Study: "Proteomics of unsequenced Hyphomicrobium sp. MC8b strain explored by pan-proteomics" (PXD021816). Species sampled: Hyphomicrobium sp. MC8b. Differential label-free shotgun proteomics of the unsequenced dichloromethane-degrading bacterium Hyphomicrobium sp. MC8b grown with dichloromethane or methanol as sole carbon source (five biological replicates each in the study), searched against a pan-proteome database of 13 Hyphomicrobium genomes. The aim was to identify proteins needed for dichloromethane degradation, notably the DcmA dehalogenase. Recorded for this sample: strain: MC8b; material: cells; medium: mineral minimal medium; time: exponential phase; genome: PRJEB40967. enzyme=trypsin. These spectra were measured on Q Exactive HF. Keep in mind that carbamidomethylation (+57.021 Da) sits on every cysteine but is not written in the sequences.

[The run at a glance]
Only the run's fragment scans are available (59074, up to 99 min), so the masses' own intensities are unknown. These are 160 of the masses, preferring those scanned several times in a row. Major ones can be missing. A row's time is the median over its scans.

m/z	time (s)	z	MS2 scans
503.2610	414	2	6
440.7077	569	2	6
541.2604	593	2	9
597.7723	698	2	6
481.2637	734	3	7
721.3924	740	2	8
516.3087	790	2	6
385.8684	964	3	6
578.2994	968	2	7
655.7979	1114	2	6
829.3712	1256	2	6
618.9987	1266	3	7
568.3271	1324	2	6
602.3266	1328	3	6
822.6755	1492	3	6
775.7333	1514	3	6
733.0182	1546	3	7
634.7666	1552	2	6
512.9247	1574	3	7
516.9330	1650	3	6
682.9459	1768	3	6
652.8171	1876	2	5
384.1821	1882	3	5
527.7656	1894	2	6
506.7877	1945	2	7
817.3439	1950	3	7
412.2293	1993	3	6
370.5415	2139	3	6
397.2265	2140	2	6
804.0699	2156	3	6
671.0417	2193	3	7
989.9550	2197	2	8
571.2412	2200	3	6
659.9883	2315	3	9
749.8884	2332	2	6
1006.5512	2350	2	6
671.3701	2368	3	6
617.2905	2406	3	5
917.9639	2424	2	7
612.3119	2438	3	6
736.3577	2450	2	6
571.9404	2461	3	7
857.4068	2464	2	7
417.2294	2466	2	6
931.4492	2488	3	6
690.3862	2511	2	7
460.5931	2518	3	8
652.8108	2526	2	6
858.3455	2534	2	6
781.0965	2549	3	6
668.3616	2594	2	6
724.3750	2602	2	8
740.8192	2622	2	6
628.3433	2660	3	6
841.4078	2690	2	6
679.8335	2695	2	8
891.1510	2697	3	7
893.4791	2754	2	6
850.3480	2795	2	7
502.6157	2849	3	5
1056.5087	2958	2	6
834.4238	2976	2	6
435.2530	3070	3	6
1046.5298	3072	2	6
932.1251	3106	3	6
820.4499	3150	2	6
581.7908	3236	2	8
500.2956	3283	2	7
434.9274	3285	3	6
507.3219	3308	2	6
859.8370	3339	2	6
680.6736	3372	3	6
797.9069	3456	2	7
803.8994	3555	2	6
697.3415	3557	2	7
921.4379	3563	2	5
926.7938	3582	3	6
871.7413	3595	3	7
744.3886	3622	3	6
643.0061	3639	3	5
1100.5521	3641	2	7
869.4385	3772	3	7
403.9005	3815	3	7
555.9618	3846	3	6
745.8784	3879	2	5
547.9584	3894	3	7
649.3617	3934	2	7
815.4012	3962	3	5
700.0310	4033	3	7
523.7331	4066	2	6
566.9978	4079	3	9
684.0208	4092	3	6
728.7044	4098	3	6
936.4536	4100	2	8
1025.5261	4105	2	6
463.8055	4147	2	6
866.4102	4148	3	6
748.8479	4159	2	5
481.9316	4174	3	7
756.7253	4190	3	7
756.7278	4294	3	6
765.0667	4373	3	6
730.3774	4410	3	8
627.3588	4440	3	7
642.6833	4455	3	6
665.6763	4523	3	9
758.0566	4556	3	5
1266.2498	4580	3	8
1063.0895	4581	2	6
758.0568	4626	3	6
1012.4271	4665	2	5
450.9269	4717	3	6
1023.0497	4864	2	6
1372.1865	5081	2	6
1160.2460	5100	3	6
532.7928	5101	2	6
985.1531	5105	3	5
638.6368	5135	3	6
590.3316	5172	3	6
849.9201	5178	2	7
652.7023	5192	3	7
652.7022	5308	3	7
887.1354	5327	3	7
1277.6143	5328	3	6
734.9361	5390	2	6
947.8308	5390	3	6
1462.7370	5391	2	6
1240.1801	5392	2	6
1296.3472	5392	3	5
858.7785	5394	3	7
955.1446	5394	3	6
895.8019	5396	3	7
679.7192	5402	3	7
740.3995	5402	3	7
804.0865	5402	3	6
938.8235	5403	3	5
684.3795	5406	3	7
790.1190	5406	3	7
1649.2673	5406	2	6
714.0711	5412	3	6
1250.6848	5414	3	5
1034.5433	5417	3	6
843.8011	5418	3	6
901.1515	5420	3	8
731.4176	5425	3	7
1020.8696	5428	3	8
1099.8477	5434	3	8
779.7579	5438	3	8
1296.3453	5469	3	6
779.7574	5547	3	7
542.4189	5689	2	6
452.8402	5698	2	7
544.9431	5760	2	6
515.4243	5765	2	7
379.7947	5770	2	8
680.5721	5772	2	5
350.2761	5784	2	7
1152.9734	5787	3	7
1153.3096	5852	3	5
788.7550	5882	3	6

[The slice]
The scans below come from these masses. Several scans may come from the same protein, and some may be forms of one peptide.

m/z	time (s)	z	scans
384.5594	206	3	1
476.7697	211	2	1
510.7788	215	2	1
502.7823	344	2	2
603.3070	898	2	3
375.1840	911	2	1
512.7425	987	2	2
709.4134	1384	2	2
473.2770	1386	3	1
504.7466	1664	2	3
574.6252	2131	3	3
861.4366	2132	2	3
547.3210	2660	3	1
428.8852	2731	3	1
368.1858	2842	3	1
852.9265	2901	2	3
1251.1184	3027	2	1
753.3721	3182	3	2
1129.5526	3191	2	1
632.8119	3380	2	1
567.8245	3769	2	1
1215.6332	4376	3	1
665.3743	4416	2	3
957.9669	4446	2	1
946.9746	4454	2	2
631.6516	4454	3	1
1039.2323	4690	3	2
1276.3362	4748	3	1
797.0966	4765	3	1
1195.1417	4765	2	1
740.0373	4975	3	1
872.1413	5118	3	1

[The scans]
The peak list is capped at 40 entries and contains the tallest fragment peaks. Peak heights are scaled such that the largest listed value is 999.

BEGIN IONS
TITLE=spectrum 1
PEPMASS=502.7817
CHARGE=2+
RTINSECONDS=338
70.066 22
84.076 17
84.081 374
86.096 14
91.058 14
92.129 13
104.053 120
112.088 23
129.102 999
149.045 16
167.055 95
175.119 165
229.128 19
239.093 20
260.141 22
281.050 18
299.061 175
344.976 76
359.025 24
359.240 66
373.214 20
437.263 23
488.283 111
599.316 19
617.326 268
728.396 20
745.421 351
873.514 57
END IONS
Assignments: y1 +R 175.119; y3 +LA 359.240; y4 +E 488.283; y5 +E 617.326; y6 +K 745.421; y6(2+) 373.214; y7 +K 873.514; y7(2+) 437.263; b2 +MK 260.141; y2-NH3 229.128; y5-H2O 599.316; y6-NH3 728.396; imm. K-NH3 84.081; imm. L/I 86.096; imm. M 104.053; imm. R-NH3 112.088
Putative peptide: MKKEELAR
Confidence: very strong

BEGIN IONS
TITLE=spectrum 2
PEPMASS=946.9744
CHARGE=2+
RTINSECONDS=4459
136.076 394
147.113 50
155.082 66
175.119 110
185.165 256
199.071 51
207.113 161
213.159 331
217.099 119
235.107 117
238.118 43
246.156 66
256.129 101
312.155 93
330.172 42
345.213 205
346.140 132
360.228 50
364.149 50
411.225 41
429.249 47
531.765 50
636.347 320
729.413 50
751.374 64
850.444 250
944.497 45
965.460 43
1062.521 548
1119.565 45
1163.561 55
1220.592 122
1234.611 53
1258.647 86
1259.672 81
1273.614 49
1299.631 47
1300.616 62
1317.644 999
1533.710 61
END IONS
Assignments: y1 +R 175.119; y2 +A 246.156; y5 +NLY 636.347; y6 +D 751.374; y7 +V 850.444; y8 +D 965.460; y9 +P 1062.521; y9(2+) 531.765; y10 +T 1163.561; y11 +G 1220.592; y12 +P 1317.644; y14 +SE 1533.710; b2 +LV 213.159; b3 +F 360.228; y12-H2O 1299.631; y12-NH3 1300.616; b4-H2O 429.249; a2 185.165; int. PG 155.082; int. FS-CO 207.113; int. FS-H2O 217.099; int. FS 235.107; int. PGT-H2O 238.118; int. PGT 256.129; int. PDV 312.155; int. FSE-H2O 346.140; int. FSE 364.149; imm. Y 136.076
Putative peptide: LVFSEPGTPDVDNLYAR
Confidence: very strong

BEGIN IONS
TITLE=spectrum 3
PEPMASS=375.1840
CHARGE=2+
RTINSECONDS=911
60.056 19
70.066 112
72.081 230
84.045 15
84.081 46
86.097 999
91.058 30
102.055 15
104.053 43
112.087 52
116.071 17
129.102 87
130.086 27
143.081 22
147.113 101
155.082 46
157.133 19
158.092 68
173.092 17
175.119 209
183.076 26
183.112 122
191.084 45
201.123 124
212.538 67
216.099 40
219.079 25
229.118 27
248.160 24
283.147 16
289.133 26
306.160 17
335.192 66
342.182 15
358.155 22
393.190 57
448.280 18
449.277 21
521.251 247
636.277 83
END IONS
Assignments: y1 +R 175.119; y2 +M 306.160; y3 +S 393.190; y5 +GA 521.251; y6 +D 636.277; b2 +LD 229.118; y1-NH3 158.092; y2-NH3 289.133; a2 201.123; int. SM-CO 191.084; int. GAS 216.099; int. SM 219.079; imm. L/I 86.097; imm. M 104.053; imm. R-NH3 112.087
Putative peptide: LDGASMR
Confidence: strong

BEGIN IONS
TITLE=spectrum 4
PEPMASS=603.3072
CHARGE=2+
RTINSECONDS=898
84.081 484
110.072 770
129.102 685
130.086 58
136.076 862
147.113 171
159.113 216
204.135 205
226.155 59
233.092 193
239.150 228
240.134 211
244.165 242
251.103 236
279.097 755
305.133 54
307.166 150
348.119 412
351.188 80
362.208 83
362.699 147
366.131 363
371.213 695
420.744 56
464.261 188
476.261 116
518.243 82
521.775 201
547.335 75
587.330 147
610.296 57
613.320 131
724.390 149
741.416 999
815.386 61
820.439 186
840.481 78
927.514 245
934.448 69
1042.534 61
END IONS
Assignments: y1 +K 147.113; y2 +P 244.165; y4 +RF 547.335; y6 +HG 741.416; y6(2+) 371.213; y7 +V 840.481; y7(2+) 420.744; y8 +S 927.514; y8(2+) 464.261; y9 +D 1042.534; y9(2+) 521.775; b2 +YD 279.097; b3 +S 366.131; b7 815.386; y1-H2O 129.102; y1-NH3 130.086; y2-H2O 226.155; y5-NH3 587.330; y6-NH3 724.390; y6-NH3(2+) 362.699; b3-H2O 348.119; a2 251.103; int. HGR 351.188; imm. K-NH3 84.081; imm. H 110.072; imm. Y 136.076
Putative peptide: YDSVHGRFPK
Confidence: very strong

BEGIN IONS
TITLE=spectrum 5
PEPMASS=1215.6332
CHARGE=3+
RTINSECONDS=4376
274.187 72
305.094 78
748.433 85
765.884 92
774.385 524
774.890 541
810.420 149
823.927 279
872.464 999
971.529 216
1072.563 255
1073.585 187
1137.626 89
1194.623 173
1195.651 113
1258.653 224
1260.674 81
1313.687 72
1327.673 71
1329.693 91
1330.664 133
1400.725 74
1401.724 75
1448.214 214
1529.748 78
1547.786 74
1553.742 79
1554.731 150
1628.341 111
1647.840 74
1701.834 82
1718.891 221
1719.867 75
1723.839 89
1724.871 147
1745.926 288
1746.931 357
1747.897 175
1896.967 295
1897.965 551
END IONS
Assignments: y2 +VR 274.187; y8 872.464; y9 +V 971.529; y10 +T 1072.563; y11 +W 1258.653; y12 +A 1329.693; y13 +A 1400.725; y14 +E 1529.748; y18 1896.967; b11 1137.626; b12 +G 1194.623; b15 +HTD 1547.786; b15(2+) 774.385; b16(2+) +V 823.927; b17 +V 1745.926; b13-H2O 1313.687; b15-NH3(2+) 765.884; b26-NH3(2+) 1327.673; b15(2+) iso1 774.890; y13 iso1 1401.724; b17 iso1 1746.931; y18 iso1 1897.965
Putative peptide: LGTGRPHLSFAGHTDVVPVGNEAAWTVPPFAGEVR via the M+3 peak
Confidence: strong
Competing matches: LGTGRPHLSFAGHTDVVPVGN(+0.98)EAAWTVPPFAGEVR via the M+2 peak (very weak)
Either deamidation, or the instrument picked a heavier isotope.

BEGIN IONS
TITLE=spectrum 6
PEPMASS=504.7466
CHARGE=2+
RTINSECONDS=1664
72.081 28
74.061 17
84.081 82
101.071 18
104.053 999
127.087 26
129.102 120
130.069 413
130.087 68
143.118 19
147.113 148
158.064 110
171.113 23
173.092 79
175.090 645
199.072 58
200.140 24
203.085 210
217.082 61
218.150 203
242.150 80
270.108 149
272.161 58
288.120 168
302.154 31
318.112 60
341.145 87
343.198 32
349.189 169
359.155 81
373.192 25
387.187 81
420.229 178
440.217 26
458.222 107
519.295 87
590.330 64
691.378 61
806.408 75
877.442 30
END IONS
Assignments: y1 +K 147.113; y2 +A 218.150; y3 +M 349.189; y4 +A 420.229; y5 +V 519.295; y6 +A 590.330; y7 +T 691.378; y8 +D 806.408; y9 +A 877.442; b2 +MA 203.085; b3 +D 318.112; y1-H2O 129.102; y1-NH3 130.087; y2-H2O 200.140; a2 175.090; int. AV-CO 143.118; int. AV 171.113; int. TA 173.092; int. DT-H2O 199.072; int. DT 217.082; int. AVA 242.150; int. ADT-H2O 270.108; int. TAV 272.161; int. ADT 288.120; int. VAM 302.154; int. TAVA 343.198; int. ADTA 359.155; int. AVAM 373.192; int. DTAV 387.187; imm. V 72.081; imm. T 74.061; imm. K-NH3 84.081; imm. M 104.053
Putative peptide: MADTAVAMAK
Confidence: very strong

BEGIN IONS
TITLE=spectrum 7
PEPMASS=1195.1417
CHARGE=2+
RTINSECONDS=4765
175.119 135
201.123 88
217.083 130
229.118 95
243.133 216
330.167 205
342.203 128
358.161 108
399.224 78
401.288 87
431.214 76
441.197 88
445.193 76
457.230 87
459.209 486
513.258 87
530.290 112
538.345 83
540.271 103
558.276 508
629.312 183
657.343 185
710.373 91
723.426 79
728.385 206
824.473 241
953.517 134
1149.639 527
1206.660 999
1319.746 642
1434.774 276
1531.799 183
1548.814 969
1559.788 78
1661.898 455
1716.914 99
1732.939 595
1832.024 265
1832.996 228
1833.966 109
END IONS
Assignments: y1 +R 175.119; y3 +LL 401.288; y4 +H 538.345; y6 +NA 723.426; y7 +T 824.473; y8 +E 953.517; y10 +PV 1149.639; y11 +G 1206.660; y12 +L 1319.746; y13 +D 1434.774; y14 +N 1548.814; y15 +I 1661.898; y16 +A 1732.939; b2 +TD 217.083; b3 +I 330.167; b4 +E 459.209; b5 +V 558.276; b6 +V 657.343; b7 +A 728.385; y14-NH3 1531.799; b4-H2O 441.197; b5-H2O 540.271; b7-H2O 710.373; a4 431.214; int. DI-CO 201.123; int. DI 229.118; int. IE 243.133; int. IEV 342.203; int. DIE 358.161; int. EVVA 399.224; int. DIEV 457.230
Putative peptide: TDIEVVAINDLGPVETNAHLLR
Confidence: very strong

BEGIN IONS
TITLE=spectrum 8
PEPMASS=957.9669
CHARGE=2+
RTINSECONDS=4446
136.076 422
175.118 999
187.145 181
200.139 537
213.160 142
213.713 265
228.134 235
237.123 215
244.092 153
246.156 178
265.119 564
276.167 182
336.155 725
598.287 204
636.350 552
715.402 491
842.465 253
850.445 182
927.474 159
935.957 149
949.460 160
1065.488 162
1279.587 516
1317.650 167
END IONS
Assignments: y1 +R 175.118; y2 +A 246.156; y5 +NLY 636.350; y7 +VD 850.445; y12 1317.650; b2 +LV 213.160; b5 +FSE(+21.98) 598.287; b10 1065.488; b12 +VD 1279.587; prec-NH3(2+) 949.460; int. NL-CO 200.139; int. NL 228.134; imm. Y 136.076
Putative peptide: LVFSEPGTPDVDNLYAR plus a sodium ion in place of a proton (+21.982 Da), site not determined
Confidence: weak

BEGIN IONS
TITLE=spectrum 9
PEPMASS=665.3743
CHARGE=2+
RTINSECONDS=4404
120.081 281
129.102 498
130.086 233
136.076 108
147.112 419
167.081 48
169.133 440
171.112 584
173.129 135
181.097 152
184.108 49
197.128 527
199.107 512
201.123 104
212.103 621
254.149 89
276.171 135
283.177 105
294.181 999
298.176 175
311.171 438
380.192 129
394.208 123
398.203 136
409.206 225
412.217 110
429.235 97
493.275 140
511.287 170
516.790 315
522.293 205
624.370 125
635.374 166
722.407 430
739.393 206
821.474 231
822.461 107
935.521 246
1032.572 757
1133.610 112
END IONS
Assignments: no ion series assigned
Putative peptide: unidentified

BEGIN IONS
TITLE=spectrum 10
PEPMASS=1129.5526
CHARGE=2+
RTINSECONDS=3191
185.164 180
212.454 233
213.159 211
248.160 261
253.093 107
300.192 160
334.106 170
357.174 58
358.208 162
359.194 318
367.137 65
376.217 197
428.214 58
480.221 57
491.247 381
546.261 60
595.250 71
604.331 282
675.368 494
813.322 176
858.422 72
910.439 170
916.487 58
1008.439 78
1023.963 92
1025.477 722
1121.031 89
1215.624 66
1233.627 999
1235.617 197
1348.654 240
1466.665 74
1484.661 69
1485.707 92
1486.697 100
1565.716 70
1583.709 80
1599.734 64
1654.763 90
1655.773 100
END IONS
Assignments: y2 +TK 248.160; y3 +Q 376.217; y4 +D 491.247; y5 +L 604.331; y6 +A 675.368; y12 1233.627; y13 +D 1348.654; y14 +H 1485.707; y15 +N 1599.734; b2 +LV 213.159; b3 +S 300.192; b5 +MD 546.261; b8 +LNH 910.439; b9 +D 1025.477; b14 1484.661; b15 +V 1583.709; b16 +A 1654.763; y3-H2O 358.208; y3-NH3 359.194; y12-H2O 1215.624; b9-NH3 1008.439; b14-H2O 1466.665; b15-H2O 1565.716; a2 185.164; prec-NH3(2+) 1121.031; int. HD 253.093; int. SMD 334.106; int. LDQ 357.174; int. NHD 367.137; int. ALDQ 428.214; int. DLNH 480.221; b16 iso1 1655.773
Putative peptide: LVSMDLNHDP(+15.99)ASSTVALDQTK
Confidence: very strong

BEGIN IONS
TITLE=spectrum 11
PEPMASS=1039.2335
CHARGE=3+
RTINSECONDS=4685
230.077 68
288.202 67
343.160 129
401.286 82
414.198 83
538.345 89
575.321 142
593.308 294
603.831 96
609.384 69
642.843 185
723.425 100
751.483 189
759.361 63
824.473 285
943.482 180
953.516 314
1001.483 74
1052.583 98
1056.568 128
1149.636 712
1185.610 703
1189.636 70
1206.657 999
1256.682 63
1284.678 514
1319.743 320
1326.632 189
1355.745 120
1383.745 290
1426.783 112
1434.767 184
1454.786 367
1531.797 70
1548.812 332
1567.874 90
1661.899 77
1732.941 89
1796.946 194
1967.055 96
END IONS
Against scan 7, the neutral mass is about 726.41 Da heavier. Shared peaks include that scan's y8, y10, y11, y12, y13, y14, y15 and y16. Shifted by that mass: that scan's b2 to 943.482 (b9 here), b3 to 1056.568 (b10 here), b4 to 1185.610 (b11 here), b5 to 1284.678 (b12 here), b6 to 1383.745 (b13 here).
Assignments: y2 +LR 288.202; y3 +L 401.286; y4 +H 538.345; y5 +A 609.384; y6 +N 723.425; y7 +T 824.473; y8 +E 953.516; y9 +V 1052.583; y10 +P 1149.636; y10(2+) 575.321; y11 +G 1206.657; y11(2+) 603.831; y12 +L 1319.743; y13 +D 1434.767; y14 +N 1548.812; y15 +I 1661.899; y16 +A 1732.941; b9 943.482; b10 +I 1056.568; b11 +E 1185.610; b11(2+) 593.308; b12 +V 1284.678; b12(2+) 642.843; b13 +V 1383.745; b14 +A 1454.786; b15 +I 1567.874; b17 +ND 1796.946; b19 +LG 1967.055; y11-NH3 1189.636; y14-NH3 1531.797; a12 1256.682; a13 1355.745; a14 1426.783; int. ND 230.077; int. IND 343.160; int. AIND 414.198
Putative peptide: AIIESGRTDIEVVAINDLGPVETNAHLLR
Confidence: very strong

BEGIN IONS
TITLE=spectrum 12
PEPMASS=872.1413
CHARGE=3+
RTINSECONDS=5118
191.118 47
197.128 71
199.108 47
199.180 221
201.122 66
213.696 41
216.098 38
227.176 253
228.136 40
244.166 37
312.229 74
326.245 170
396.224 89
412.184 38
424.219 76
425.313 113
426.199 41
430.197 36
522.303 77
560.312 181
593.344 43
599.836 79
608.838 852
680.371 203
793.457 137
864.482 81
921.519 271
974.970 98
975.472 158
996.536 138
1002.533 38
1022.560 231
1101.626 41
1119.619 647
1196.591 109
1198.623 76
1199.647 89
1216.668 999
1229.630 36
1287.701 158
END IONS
Assignments: y4 522.303; y5 +A 593.344; y6 +S 680.371; y7 +L 793.457; y8 +A 864.482; y9 +G 921.519; y10 +T 1022.560; y11 +P 1119.619; y11(2+) 560.312; y12 +P 1216.668; y12(2+) 608.838; y13 +A 1287.701; b2 +LI 227.176; b3 +V 326.245; b4 +V 425.313; b9 996.536; y12-NH3 1199.647; y12-H2O(2+) 599.836; b11-H2O 1196.591; a2 199.180; int. PT 199.108; int. SI 201.122; int. LN 228.136; int. IVV 312.229; int. PPTGA 424.219
Putative peptide: LIVVLNDNDMSIAPPTGALSAYLAR
Confidence: strong

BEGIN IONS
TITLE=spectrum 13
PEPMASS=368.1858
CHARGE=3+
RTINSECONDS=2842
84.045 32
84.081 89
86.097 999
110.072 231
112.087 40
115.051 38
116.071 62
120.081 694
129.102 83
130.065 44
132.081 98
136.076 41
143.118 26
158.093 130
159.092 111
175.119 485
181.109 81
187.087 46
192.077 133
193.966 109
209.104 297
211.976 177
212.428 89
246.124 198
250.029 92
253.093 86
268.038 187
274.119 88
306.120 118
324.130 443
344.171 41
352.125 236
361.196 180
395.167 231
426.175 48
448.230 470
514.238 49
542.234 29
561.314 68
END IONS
Assignments: no ion series assigned
Putative peptide: no reliable match

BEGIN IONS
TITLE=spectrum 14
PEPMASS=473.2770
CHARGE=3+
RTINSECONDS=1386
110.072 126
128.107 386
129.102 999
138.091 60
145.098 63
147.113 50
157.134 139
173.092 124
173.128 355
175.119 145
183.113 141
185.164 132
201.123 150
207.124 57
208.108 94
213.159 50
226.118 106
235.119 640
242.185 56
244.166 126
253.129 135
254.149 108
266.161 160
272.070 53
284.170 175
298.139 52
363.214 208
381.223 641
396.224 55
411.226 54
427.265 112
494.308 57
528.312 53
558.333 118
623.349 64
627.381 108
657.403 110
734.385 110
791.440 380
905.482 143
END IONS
Assignments: y1 +K 147.113; y2 +H 284.170; y3 +P 381.223; y4 +L 494.308; y5 +E 623.349; y7 +PA 791.440; y7(2+) 396.224; y8 +N 905.482; b2 +VT 201.123; b6 627.381; y1-H2O 129.102; y2-H2O 266.161; y3-H2O 363.214; b2-H2O 183.113; b3-H2O 254.149; a2 173.128; a3 244.166; int. PAE 298.139; int. PAEL 411.226; int. AIKN 427.265; imm. H 110.072
Putative peptide: VTAIKNPAELPHK
Confidence: very strong

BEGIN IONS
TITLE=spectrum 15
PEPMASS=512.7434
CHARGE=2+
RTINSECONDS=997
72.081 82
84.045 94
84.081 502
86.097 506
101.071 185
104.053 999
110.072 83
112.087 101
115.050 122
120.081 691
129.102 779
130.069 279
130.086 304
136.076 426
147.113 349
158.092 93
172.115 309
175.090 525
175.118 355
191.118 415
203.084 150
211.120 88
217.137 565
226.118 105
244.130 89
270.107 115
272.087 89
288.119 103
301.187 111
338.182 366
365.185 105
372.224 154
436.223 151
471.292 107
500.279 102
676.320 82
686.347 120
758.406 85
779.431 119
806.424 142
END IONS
Compared with scan 6, this peptide measures about 15.99 Da heavier. The peaks in common include scan 6's b2 and y1. Moved by the same mass: scan 6's y3 to 365.185, y4 to 436.223.
Assignments: y1 +K 147.113; y3 +M(+15.99)A 365.185; y4 +A 436.223; b2 +MA 203.084; y1-H2O 129.102; y1-NH3 130.086; y3-CH4SO 301.187; y4-CH4SO 372.224; y5-CH4SO 471.292; y8-CH4SO 758.406; a2 175.090; int. ADT-H2O 270.107; int. ADT 288.119; imm. V 72.081; imm. K-NH3 84.081; imm. M 104.053
Putative peptide: MADTAVAM(+15.99)AK
Confidence: strong

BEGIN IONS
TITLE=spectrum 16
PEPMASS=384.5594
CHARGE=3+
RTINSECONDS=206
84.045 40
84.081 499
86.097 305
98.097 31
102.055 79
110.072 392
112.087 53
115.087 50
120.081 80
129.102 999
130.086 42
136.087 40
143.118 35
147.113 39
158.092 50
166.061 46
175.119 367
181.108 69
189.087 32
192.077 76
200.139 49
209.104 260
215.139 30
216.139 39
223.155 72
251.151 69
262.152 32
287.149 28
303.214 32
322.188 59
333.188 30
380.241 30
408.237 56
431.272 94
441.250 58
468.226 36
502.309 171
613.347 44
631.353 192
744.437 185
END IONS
Assignments: no ion series assigned
Putative peptide: no confident match

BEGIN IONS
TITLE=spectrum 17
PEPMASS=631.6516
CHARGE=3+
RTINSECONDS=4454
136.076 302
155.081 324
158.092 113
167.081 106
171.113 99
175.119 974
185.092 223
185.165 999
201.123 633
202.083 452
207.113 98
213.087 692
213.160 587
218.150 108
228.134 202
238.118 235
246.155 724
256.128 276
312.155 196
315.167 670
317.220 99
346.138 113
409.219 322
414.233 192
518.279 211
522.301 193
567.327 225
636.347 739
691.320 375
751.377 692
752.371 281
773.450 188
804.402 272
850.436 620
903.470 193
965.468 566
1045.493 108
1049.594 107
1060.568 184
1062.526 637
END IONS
Same neutral mass as scan 2, in a different charge state and at about the same time. Shared peaks include scan 2's b2, y1, y2, y5, y6, y7, y8 and y9.
Assignments: y1 +R 175.119; y2 +A 246.155; y3 +Y 409.219; y4 +L 522.301; y5 +N 636.347; y6 +D 751.377; y7 +V 850.436; y8 +D 965.468; y9 +P 1062.526; b2 +LV 213.160; y1-NH3 158.092; y9-NH3 1045.493; a2 185.165; int. PG 155.081; int. PD-CO 185.092; int. PD 213.087; int. NL 228.134; int. PGT-H2O 238.118; int. PGT 256.128; int. PDV 312.155; imm. Y 136.076
Putative peptide: LVFSEPGTPDVDNLYAR
Confidence: very strong

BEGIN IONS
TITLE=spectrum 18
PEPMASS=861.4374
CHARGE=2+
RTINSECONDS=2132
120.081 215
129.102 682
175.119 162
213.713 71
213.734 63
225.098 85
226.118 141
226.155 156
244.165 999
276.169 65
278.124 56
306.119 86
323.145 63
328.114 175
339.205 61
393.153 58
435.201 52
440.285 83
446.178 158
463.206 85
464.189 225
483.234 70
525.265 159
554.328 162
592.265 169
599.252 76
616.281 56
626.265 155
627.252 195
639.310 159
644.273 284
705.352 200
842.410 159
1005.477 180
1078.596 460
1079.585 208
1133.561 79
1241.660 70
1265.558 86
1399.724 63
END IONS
Assignments: y2 +PK 244.165; y4 +PV 440.285; y5 +N 554.328; y10 1078.596; y11 +Y 1241.660; y13 +SA 1399.724; b3 +QGH 323.145; b6 +SAY 644.273; b8(2+) +PQ 435.201; y1-H2O 129.102; y2-H2O 226.155; b3-NH3 306.119; b4-NH3 393.153; b5-H2O 463.206; b5-NH3 464.189; b6-H2O 626.265; b6-NH3 627.252; b9-NH3(2+) 483.234; b12-NH3 1265.558; a6 616.281; int. HS 225.098; int. PQ 226.118; int. PQI 339.205; int. PQIAD 525.265; int. PQIADN 639.310
Putative peptide: QGHSAYPQIADNPVPK
Confidence: weak
Competing matches: QGHSAYPQLADNPVPK (very weak)
The sequence fits with Ile and with Leu.

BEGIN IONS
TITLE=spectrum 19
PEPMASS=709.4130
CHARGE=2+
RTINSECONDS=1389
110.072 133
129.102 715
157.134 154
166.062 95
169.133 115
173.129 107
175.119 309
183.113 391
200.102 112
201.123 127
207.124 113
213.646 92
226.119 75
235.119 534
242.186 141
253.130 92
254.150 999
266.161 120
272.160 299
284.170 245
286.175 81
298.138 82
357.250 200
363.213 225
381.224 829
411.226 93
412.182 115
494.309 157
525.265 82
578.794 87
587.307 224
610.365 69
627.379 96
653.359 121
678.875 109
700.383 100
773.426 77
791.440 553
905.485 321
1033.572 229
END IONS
The same neutral mass as scan 14, at another charge and at about the same time. Recurring here: scan 14's b2, b6, y2, y3, y4, y7 and y8.
Assignments: y2 +HK 284.170; y3 +P 381.224; y4 +L 494.309; y7 +PAE 791.440; y8 +N 905.485; y9 +K 1033.572; b2 +VT 201.123; b3 +A 272.160; b6 +IKN 627.379; y1-H2O 129.102; y2-H2O 266.161; y3-H2O 363.213; y7-H2O 773.426; b2-H2O 183.113; b3-H2O 254.150; b6-NH3 610.365; a2 173.129; int. PH-CO 207.124; int. PH 235.119; int. IK 242.186; int. TAI 286.175; int. PAE 298.138; int. PAEL 411.226; int. NPAE 412.182; imm. H 110.072
Putative peptide: VTAIKNPAELPHK
Confidence: very strong

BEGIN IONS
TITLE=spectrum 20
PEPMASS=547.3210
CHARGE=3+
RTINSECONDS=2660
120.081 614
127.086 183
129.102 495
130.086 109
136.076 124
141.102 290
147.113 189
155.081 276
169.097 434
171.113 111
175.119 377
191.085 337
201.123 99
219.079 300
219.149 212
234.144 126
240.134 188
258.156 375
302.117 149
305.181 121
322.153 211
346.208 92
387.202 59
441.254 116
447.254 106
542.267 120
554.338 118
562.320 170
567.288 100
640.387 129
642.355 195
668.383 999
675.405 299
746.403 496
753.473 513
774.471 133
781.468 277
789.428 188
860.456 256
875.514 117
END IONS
Assignments: y1 +K 147.113; y4 +GAA 346.208; y5 +T 447.254; y8 +PTT 746.403; b5 441.254; b6 +L 554.338; b7 +N 668.383; b8 +I 781.468; y1-H2O 129.102; y1-NH3 130.086; y2-NH3 201.123; a7 640.387; a8 753.473
Putative peptide: GR(+14.02)AAALNIIPTTTGAAK
Confidence: strong

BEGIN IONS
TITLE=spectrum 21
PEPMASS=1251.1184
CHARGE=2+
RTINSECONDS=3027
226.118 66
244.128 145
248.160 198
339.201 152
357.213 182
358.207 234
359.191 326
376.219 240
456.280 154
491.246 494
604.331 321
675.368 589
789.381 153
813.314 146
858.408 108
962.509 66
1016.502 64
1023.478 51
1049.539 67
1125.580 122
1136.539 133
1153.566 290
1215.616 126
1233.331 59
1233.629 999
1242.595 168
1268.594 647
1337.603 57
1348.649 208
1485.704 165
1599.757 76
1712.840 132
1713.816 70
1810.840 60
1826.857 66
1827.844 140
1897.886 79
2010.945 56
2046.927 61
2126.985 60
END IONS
Against scan 10, the neutral mass is about 243.13 Da heavier. Recurring here: that scan's y3, y4, y5, y6, y12, y13, y14 and y15. Moved by the same mass: scan 10's b2 to 456.280 (b4 here), b5 to 789.381 (b7 here), b8 to 1153.566 (b10 here), b9 to 1268.594 (b11 here), b15 to 1826.857 (b17 here).
Assignments: y2 +TK 248.160; y3 +Q 376.219; y4 +D 491.246; y5 +L 604.331; y6 +A 675.368; y9 +STV 962.509; y10 +S 1049.539; y12 +P(+15.99)A 1233.629; y13 +D 1348.649; y14 +H 1485.704; y15 +N 1599.757; y16 +L 1712.840; y17 +D 1827.844; y19(2+) +SM 1023.478; b2 +DK 244.128; b3 +L 357.213; b4 +V 456.280; b7 +SMD 789.381; b9 +LN 1016.502; b10 +H 1153.566; b11 +D 1268.594; b17 1826.857; b18 +A 1897.886; y3-H2O 358.207; y3-NH3 359.191; y12-H2O 1215.616; y17-NH3 1810.840; y20-H2O 2126.985; b2-H2O 226.118; b3-H2O 339.201; b10-NH3 1136.539; prec-NH3(2+) 1242.595
Putative peptide: DKLVSMDLNHDP(+15.99)ASSTVALDQTK
Confidence: very strong

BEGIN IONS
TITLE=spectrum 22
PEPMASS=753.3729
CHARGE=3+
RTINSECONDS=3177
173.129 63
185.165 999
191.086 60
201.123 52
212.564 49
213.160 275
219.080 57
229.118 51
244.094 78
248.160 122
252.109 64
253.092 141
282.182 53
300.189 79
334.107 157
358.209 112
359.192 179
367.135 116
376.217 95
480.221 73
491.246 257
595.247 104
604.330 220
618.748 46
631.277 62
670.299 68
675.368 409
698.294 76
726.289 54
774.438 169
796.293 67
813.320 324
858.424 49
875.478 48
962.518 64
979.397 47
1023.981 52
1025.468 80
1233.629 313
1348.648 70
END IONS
Same neutral mass as scan 10, in a different charge state and at about the same time. Shared peaks include that scan's b9, y2, y3, y4, y5, y6, y12 and y13.
Assignments: y2 +TK 248.160; y3 +Q 376.217; y4 +D 491.246; y5 +L 604.330; y6 +A 675.368; y7 +V 774.438; y8 +T 875.478; y9 +S 962.518; y12 +P(+15.99)AS 1233.629; y13 +D 1348.648; b2 +LV 213.160; b3 +S 300.189; b9 1025.468; y3-H2O 358.209; y3-NH3 359.192; b3-H2O 282.182; a2 185.165; int. TV-CO 173.129; int. SM-CO 191.086; int. TV 201.123; int. SM 219.080; int. DL 229.118; int. DQ 244.094; int. NH 252.109; int. HD 253.092; int. SMD 334.107; int. NHD 367.135; int. DLNH 480.221
Putative peptide: LVSMDLNHDP(+15.99)ASSTVALDQTK
Confidence: weak
Competing matches: LVSM(+15.99)DLNHDPASSTVALDQTK (weak)
Positional isomers that this scan does not fully resolve.

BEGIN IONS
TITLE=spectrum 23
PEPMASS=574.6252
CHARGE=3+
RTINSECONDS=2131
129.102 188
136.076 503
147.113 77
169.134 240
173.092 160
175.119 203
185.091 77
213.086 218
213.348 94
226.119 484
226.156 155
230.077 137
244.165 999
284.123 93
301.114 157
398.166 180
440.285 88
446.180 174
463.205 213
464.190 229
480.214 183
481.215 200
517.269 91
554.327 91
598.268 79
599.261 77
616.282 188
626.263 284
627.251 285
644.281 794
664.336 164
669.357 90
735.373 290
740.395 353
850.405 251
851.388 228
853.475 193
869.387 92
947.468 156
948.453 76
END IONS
Assignments: y1 +K 147.113; y2 +P 244.165; y4 +PV 440.285; y5 +N 554.327; y6 +D 669.357; y7 +A 740.395; y8 +I 853.475; b5 481.215; b6 +Y 644.281; b8 +PQ 869.387; y1-H2O 129.102; y2-H2O 226.156; b5-H2O 463.205; b5-NH3 464.190; b6-H2O 626.263; b6-NH3 627.251; b8-H2O 851.388; a6 616.282; int. PQ 226.119; int. DN 230.077; int. ADN 301.114; int. ADNP 398.166; imm. Y 136.076
Putative peptide: QGHSAYPQIADNPVPK
Confidence: moderate
Competing matches: QGHSAYPQLADNPVPK (very weak)
The sequence fits with Ile and with Leu.

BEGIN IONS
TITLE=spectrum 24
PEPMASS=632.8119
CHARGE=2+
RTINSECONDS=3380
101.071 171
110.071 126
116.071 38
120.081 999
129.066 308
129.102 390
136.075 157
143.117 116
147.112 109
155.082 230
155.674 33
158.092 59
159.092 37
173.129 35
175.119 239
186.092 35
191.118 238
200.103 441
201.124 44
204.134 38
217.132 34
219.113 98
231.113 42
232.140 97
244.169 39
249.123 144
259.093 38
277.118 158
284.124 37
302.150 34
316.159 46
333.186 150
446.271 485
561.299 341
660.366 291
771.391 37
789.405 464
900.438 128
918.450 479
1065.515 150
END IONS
Assignments: y1 +R 175.119; y2 +G 232.140; y6 660.366; y7 +E 789.405; y8 +E 918.450; y9 +F 1065.515; b2 +GA 129.066; b3 +A 200.103; y1-NH3 158.092; y7-H2O 771.391; y8-H2O 900.438; a2 101.071; int. LS-CO 173.129; int. AF-CO 191.118; int. LS 201.124; int. AF 219.113; int. FE-CO 249.123; int. EE 259.093; int. FE 277.118; imm. F 120.081
Putative peptide: GAAFEEIDLSGR
Confidence: very strong

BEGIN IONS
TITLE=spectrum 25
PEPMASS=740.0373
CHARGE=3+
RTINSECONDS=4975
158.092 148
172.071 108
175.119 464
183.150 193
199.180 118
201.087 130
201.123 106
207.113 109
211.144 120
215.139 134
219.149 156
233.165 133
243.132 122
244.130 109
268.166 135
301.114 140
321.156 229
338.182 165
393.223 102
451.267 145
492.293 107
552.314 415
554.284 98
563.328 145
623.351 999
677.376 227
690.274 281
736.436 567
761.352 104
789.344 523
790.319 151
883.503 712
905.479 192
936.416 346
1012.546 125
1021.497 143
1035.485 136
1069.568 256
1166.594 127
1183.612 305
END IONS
Assignments: y1 +R 175.119; y2 +Y 338.182; y3 +L 451.267; y4 +T 552.314; y5 +A 623.351; b2 +KD 244.130; b6 690.274; b7 +V 789.344; b8 +F 936.416; y1-NH3 158.092; y2-NH3 321.156; a7 761.352; int. NG 172.071; int. AE 201.087; int. TL 215.139; int. NGE 301.114
Putative peptide: KDDMAEVFINGEFVATLYR
Confidence: strong

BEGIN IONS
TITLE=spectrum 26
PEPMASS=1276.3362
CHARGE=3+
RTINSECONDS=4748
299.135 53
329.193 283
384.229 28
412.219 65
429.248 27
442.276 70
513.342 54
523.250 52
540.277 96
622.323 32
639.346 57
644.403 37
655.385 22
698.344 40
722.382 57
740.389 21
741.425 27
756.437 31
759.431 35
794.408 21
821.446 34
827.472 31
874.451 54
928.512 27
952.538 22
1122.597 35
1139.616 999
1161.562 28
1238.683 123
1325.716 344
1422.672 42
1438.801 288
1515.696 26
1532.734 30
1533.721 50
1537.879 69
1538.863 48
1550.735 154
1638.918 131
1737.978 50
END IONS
Assignments: y3 +PGR 329.193; y4 +I 442.276; y6 +NV 655.385; y7 +T 756.437; y8 +A 827.472; y9 +T 928.512; y11 +PN 1139.616; y12 +V 1238.683; y13 +S 1325.716; y14 +I 1438.801; y15 +V 1537.879; y16 +T 1638.918; y17 +V 1737.978; b6 644.403; b7 +D 759.431; b8 +D 874.451; b11 +GTE 1161.562; b13 +NF 1422.672; b14 +Q 1550.735; y11-NH3 1122.597; b14-H2O 1532.734; int. PSN 299.135; int. PSNL 412.219; int. PSNLQ 540.277; int. PSNLQV 639.346
Putative peptide: LSTTKLDDGTENFQPSNLQVTVISVPNTATNVIPGR
Confidence: very strong

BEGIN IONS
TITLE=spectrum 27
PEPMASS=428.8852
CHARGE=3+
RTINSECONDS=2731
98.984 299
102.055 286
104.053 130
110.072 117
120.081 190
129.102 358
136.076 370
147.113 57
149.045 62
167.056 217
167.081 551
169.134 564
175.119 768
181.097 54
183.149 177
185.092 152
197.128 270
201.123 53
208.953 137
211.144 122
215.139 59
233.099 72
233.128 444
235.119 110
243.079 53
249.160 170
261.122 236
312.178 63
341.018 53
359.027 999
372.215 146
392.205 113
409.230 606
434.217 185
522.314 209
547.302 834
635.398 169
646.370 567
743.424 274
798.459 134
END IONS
Assignments: y1 +R 175.119; y2 +H 312.178; y3 +P 409.230; y4 +L 522.314; y5 +I 635.398; y6 +Y 798.459; y3-NH3 392.205; b2-H2O 243.079; a1 102.055; imm. M 104.053; imm. H 110.072; imm. Y 136.076
Putative peptide: EMEPYILPHR
Confidence: very strong

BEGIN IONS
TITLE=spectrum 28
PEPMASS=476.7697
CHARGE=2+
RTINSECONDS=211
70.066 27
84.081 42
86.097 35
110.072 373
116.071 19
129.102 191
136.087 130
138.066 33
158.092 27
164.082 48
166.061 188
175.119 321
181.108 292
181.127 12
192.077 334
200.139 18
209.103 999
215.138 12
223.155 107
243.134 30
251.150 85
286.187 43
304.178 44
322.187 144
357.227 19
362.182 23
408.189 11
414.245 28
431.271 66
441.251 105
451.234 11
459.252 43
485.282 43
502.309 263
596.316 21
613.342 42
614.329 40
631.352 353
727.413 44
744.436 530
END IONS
Assignments: no ion series assigned
Putative peptide: not identified

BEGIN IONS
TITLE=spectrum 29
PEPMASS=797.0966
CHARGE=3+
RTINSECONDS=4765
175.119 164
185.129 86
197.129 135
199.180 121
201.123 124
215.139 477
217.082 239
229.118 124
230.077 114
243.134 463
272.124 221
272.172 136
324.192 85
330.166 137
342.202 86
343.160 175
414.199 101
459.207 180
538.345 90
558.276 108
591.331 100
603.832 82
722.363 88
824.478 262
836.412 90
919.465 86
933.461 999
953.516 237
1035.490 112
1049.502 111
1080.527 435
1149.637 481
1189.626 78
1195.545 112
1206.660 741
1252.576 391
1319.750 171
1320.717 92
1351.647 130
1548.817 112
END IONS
The same neutral mass as scan 7, at another charge and at about the same time. Recurring here: that scan's y1, y4, y7, y8, y10, y11, y12 and y14.
Assignments: y1 +R 175.119; y4 +HLL 538.345; y7 +TNA 824.478; y8 +E 953.516; y10 +PV 1149.637; y11 +G 1206.660; y11(2+) 603.832; y12 +L 1319.750; y14 +ND 1548.817; b2 +TD 217.082; b3 +I 330.166; b4 +E 459.207; b5 +V 558.276; y11-NH3 1189.626; int. IND 343.160; int. AIND 414.199
Putative peptide: TDIEVVAINDLGPVETNAHLLR
Confidence: very strong
Probably mixed in: ELVGDFPNMTFAPR/2 at m/z 797.39, with b2 243.134; y2 272.172; b3 342.202; y6 722.363; y7 836.412; y8 933.461; y9 1080.527; y11 1252.576; y12 1351.647

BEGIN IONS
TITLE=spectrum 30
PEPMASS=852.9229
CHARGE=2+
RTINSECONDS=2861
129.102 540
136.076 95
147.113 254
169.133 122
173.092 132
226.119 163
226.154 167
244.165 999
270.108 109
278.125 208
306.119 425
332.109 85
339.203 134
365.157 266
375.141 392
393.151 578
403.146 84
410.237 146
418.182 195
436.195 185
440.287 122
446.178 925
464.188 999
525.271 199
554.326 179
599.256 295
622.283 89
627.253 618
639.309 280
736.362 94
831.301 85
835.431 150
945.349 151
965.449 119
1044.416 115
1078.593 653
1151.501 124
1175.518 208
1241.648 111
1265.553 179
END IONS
Assignments: y1 +K 147.113; y2 +P 244.165; y4 +PV 440.287; y5 +N 554.326; y10 1078.593; y11 +Y 1241.648; b3 +(-17.03)-QGH 306.119; b4 +S 393.151; b5 +A 464.188; b6 +Y 627.253; b9 +PQI 965.449; b11 +AD 1151.501; b12 +N 1265.553; y1-H2O 129.102; y2-H2O 226.154; b4-H2O 375.141; b5-H2O 446.178; a3 278.125; a4 365.157; a5 436.195; a6 599.256; int. PQ 226.119; int. PQI 339.203; int. PQIA 410.237; int. PQIADN 639.309; imm. Y 136.076
Putative peptide: (-17.03)-QGHSAYPQIADNPVPK
Confidence: moderate
Competing matches: (-17.03)-QGHSAYPQLADNPVPK (very weak)
The sequence fits with Ile and with Leu.

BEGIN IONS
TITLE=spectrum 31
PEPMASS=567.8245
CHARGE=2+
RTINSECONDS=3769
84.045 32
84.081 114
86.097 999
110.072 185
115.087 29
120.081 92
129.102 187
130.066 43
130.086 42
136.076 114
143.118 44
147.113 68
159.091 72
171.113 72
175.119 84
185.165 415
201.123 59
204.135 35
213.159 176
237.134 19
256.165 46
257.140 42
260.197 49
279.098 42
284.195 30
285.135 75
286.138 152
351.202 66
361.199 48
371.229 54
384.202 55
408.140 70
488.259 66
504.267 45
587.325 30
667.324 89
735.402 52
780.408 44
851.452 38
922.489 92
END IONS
Assignments: y1 +K 147.113; y2 +L 260.197; y4 +DE 504.267; y5 +Y 667.324; y6 +I 780.408; y7 +A 851.452; y8 +A 922.489; b2 +LV 213.159; b3 +A 284.195; y1-H2O 129.102; y1-NH3 130.086; y3-H2O 371.229; a2 185.165; int. VA-CO 143.118; int. VA 171.113; int. AAI 256.165; int. YD 279.098; int. YDE 408.140; imm. E-H2O 84.045; imm. K-NH3 84.081; imm. L/I 86.097; imm. Y 136.076
Putative peptide: LVAAIYDELK
Confidence: very strong

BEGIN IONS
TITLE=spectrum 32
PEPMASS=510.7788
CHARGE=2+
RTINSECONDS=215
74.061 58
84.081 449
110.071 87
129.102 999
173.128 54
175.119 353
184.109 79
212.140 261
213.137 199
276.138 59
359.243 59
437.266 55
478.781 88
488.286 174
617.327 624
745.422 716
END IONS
Against scan 1, the neutral mass is about 15.99 Da heavier. Shared peaks include that scan's y1, y3, y4, y5, y6 and y7(2+). Shifted by that mass: scan 1's b2 to 276.138.
Assignments: y1 +R 175.119; y3 +LA 359.243; y4 +E 488.286; y5 +E 617.327; y6 +K 745.422; y7(2+) +K 437.266; b2 +M(+15.99)K 276.138; b2-CH4SO 212.140; prec-CH4SO(2+) 478.781; imm. K-NH3 84.081
Putative peptide: M(+15.99)KKEELAR
Confidence: very strong

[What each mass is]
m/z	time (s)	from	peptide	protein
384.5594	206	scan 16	not assigned	-
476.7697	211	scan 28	not assigned	-
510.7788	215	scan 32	M(+15.99)KKEELAR	DUF3126 domain-containing protein (A0A1I7NWH6)
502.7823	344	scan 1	MKKEELAR	DUF3126 domain-containing protein (A0A1I7NWH6)
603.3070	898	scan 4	YDSVHGRFPK	Glyceraldehyde-3-phosphate dehydrogenase (A0A1I7MZG2)
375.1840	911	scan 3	LDGASMR	Glyceraldehyde-3-phosphate dehydrogenase (A0A1I7MZG2)
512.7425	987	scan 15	MADTAVAM(+15.99)AK	Glyceraldehyde-3-phosphate dehydrogenase (A0A1I7MZG2)
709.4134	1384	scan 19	VTAIKNPAELPHK	Glyceraldehyde-3-phosphate dehydrogenase (A0A1I7MZG2)
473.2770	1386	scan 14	VTAIKNPAELPHK	Glyceraldehyde-3-phosphate dehydrogenase (A0A1I7MZG2)
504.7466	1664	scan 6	MADTAVAMAK	Glyceraldehyde-3-phosphate dehydrogenase (A0A1I7MZG2)
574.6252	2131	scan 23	QGHSAYPQIADNPVPK (I or L uncertain)	dapE
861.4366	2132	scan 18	QGHSAYPQIADNPVPK (I or L uncertain)	dapE
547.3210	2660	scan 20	GR(+14.02)AAALNIIPTTTGAAK	Glyceraldehyde-3-phosphate dehydrogenase (A0A1I7MZG2)
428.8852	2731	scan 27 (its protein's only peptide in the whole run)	EMEPYILPHR	Rieske 2Fe-2S family protein (A0A1I7NBQ6) (rests on one peptide)
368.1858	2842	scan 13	not assigned	-
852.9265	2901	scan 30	(-17.03)-QGHSAYPQIADNPVPK (I or L uncertain)	dapE
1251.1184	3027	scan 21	DKLVSMDLNHDP(+15.99)ASSTVALDQTK	Glyceraldehyde-3-phosphate dehydrogenase (A0A1I7MZG2)
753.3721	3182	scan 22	LVSMDLNHDP(+15.99)ASSTVALDQTK (site uncertain)	Glyceraldehyde-3-phosphate dehydrogenase (A0A1I7MZG2)
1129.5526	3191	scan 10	LVSMDLNHDP(+15.99)ASSTVALDQTK	Glyceraldehyde-3-phosphate dehydrogenase (A0A1I7MZG2)
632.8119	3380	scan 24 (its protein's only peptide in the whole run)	GAAFEEIDLSGR	Glutaredoxin (A0A1I7NS22) (rests on one peptide)
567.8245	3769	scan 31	LVAAIYDELK	DUF4332 domain-containing protein (N0B5F1)
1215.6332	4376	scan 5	LGTGRPHLSFAGHTDVVPVGNEAAWTVPPFAGEVR via the M+3 peak	dapE
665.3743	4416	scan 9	not assigned	-
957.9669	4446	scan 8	LVFSEPGTPDVDNLYAR with a sodium ion in place of a proton (+21.982 Da) (unlocalised) (only a guess)	dapE, if the peptide is right
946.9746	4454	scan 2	LVFSEPGTPDVDNLYAR	dapE
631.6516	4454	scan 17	LVFSEPGTPDVDNLYAR	dapE
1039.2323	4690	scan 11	AIIESGRTDIEVVAINDLGPVETNAHLLR	Glyceraldehyde-3-phosphate dehydrogenase (A0A1I7MZG2)
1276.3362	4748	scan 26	LSTTKLDDGTENFQPSNLQVTVISVPNTATNVIPGR	dapE
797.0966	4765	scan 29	TDIEVVAINDLGPVETNAHLLR	Glyceraldehyde-3-phosphate dehydrogenase (A0A1I7MZG2)
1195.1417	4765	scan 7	TDIEVVAINDLGPVETNAHLLR	Glyceraldehyde-3-phosphate dehydrogenase (A0A1I7MZG2)
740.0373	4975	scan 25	KDDMAEVFINGEFVATLYR	DUF3126 domain-containing protein (A0A1I7NWH6)
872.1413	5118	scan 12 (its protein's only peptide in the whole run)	LIVVLNDNDMSIAPPTGALSAYLAR	dxs (rests on one peptide)

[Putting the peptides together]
- Scans 1, 25 and 32: 2 peptides of DUF3126 domain-containing protein (SAMN04488557_4048, A0A1I7NWH6, Hyphomicrobium facile). These scans cover residues 1-8 and 30-48 of its 71 residues.
- Scans 2, 5, 17, 18, 23, 26 and 30: 4 peptides of Succinyl-diaminopimelate desuccinylase (dapE, A0A1I7MTI3, Hyphomicrobium facile). These scans cover residues 46-97, 201-216 and 224-259 of its 390 residues. Scan 8 may belong here too.
- Scans 3, 4, 6, 7, 10, 11, 14, 15, 19, 20, 21, 22 and 29: 9 peptides of Glyceraldehyde-3-phosphate dehydrogenase (SAMN04488557_0847, A0A1I7MZG2, Hyphomicrobium facile). These scans cover residues 20-58, 76-88, 199-215, 228-234, 280-302 and 325-334 of its 336 residues.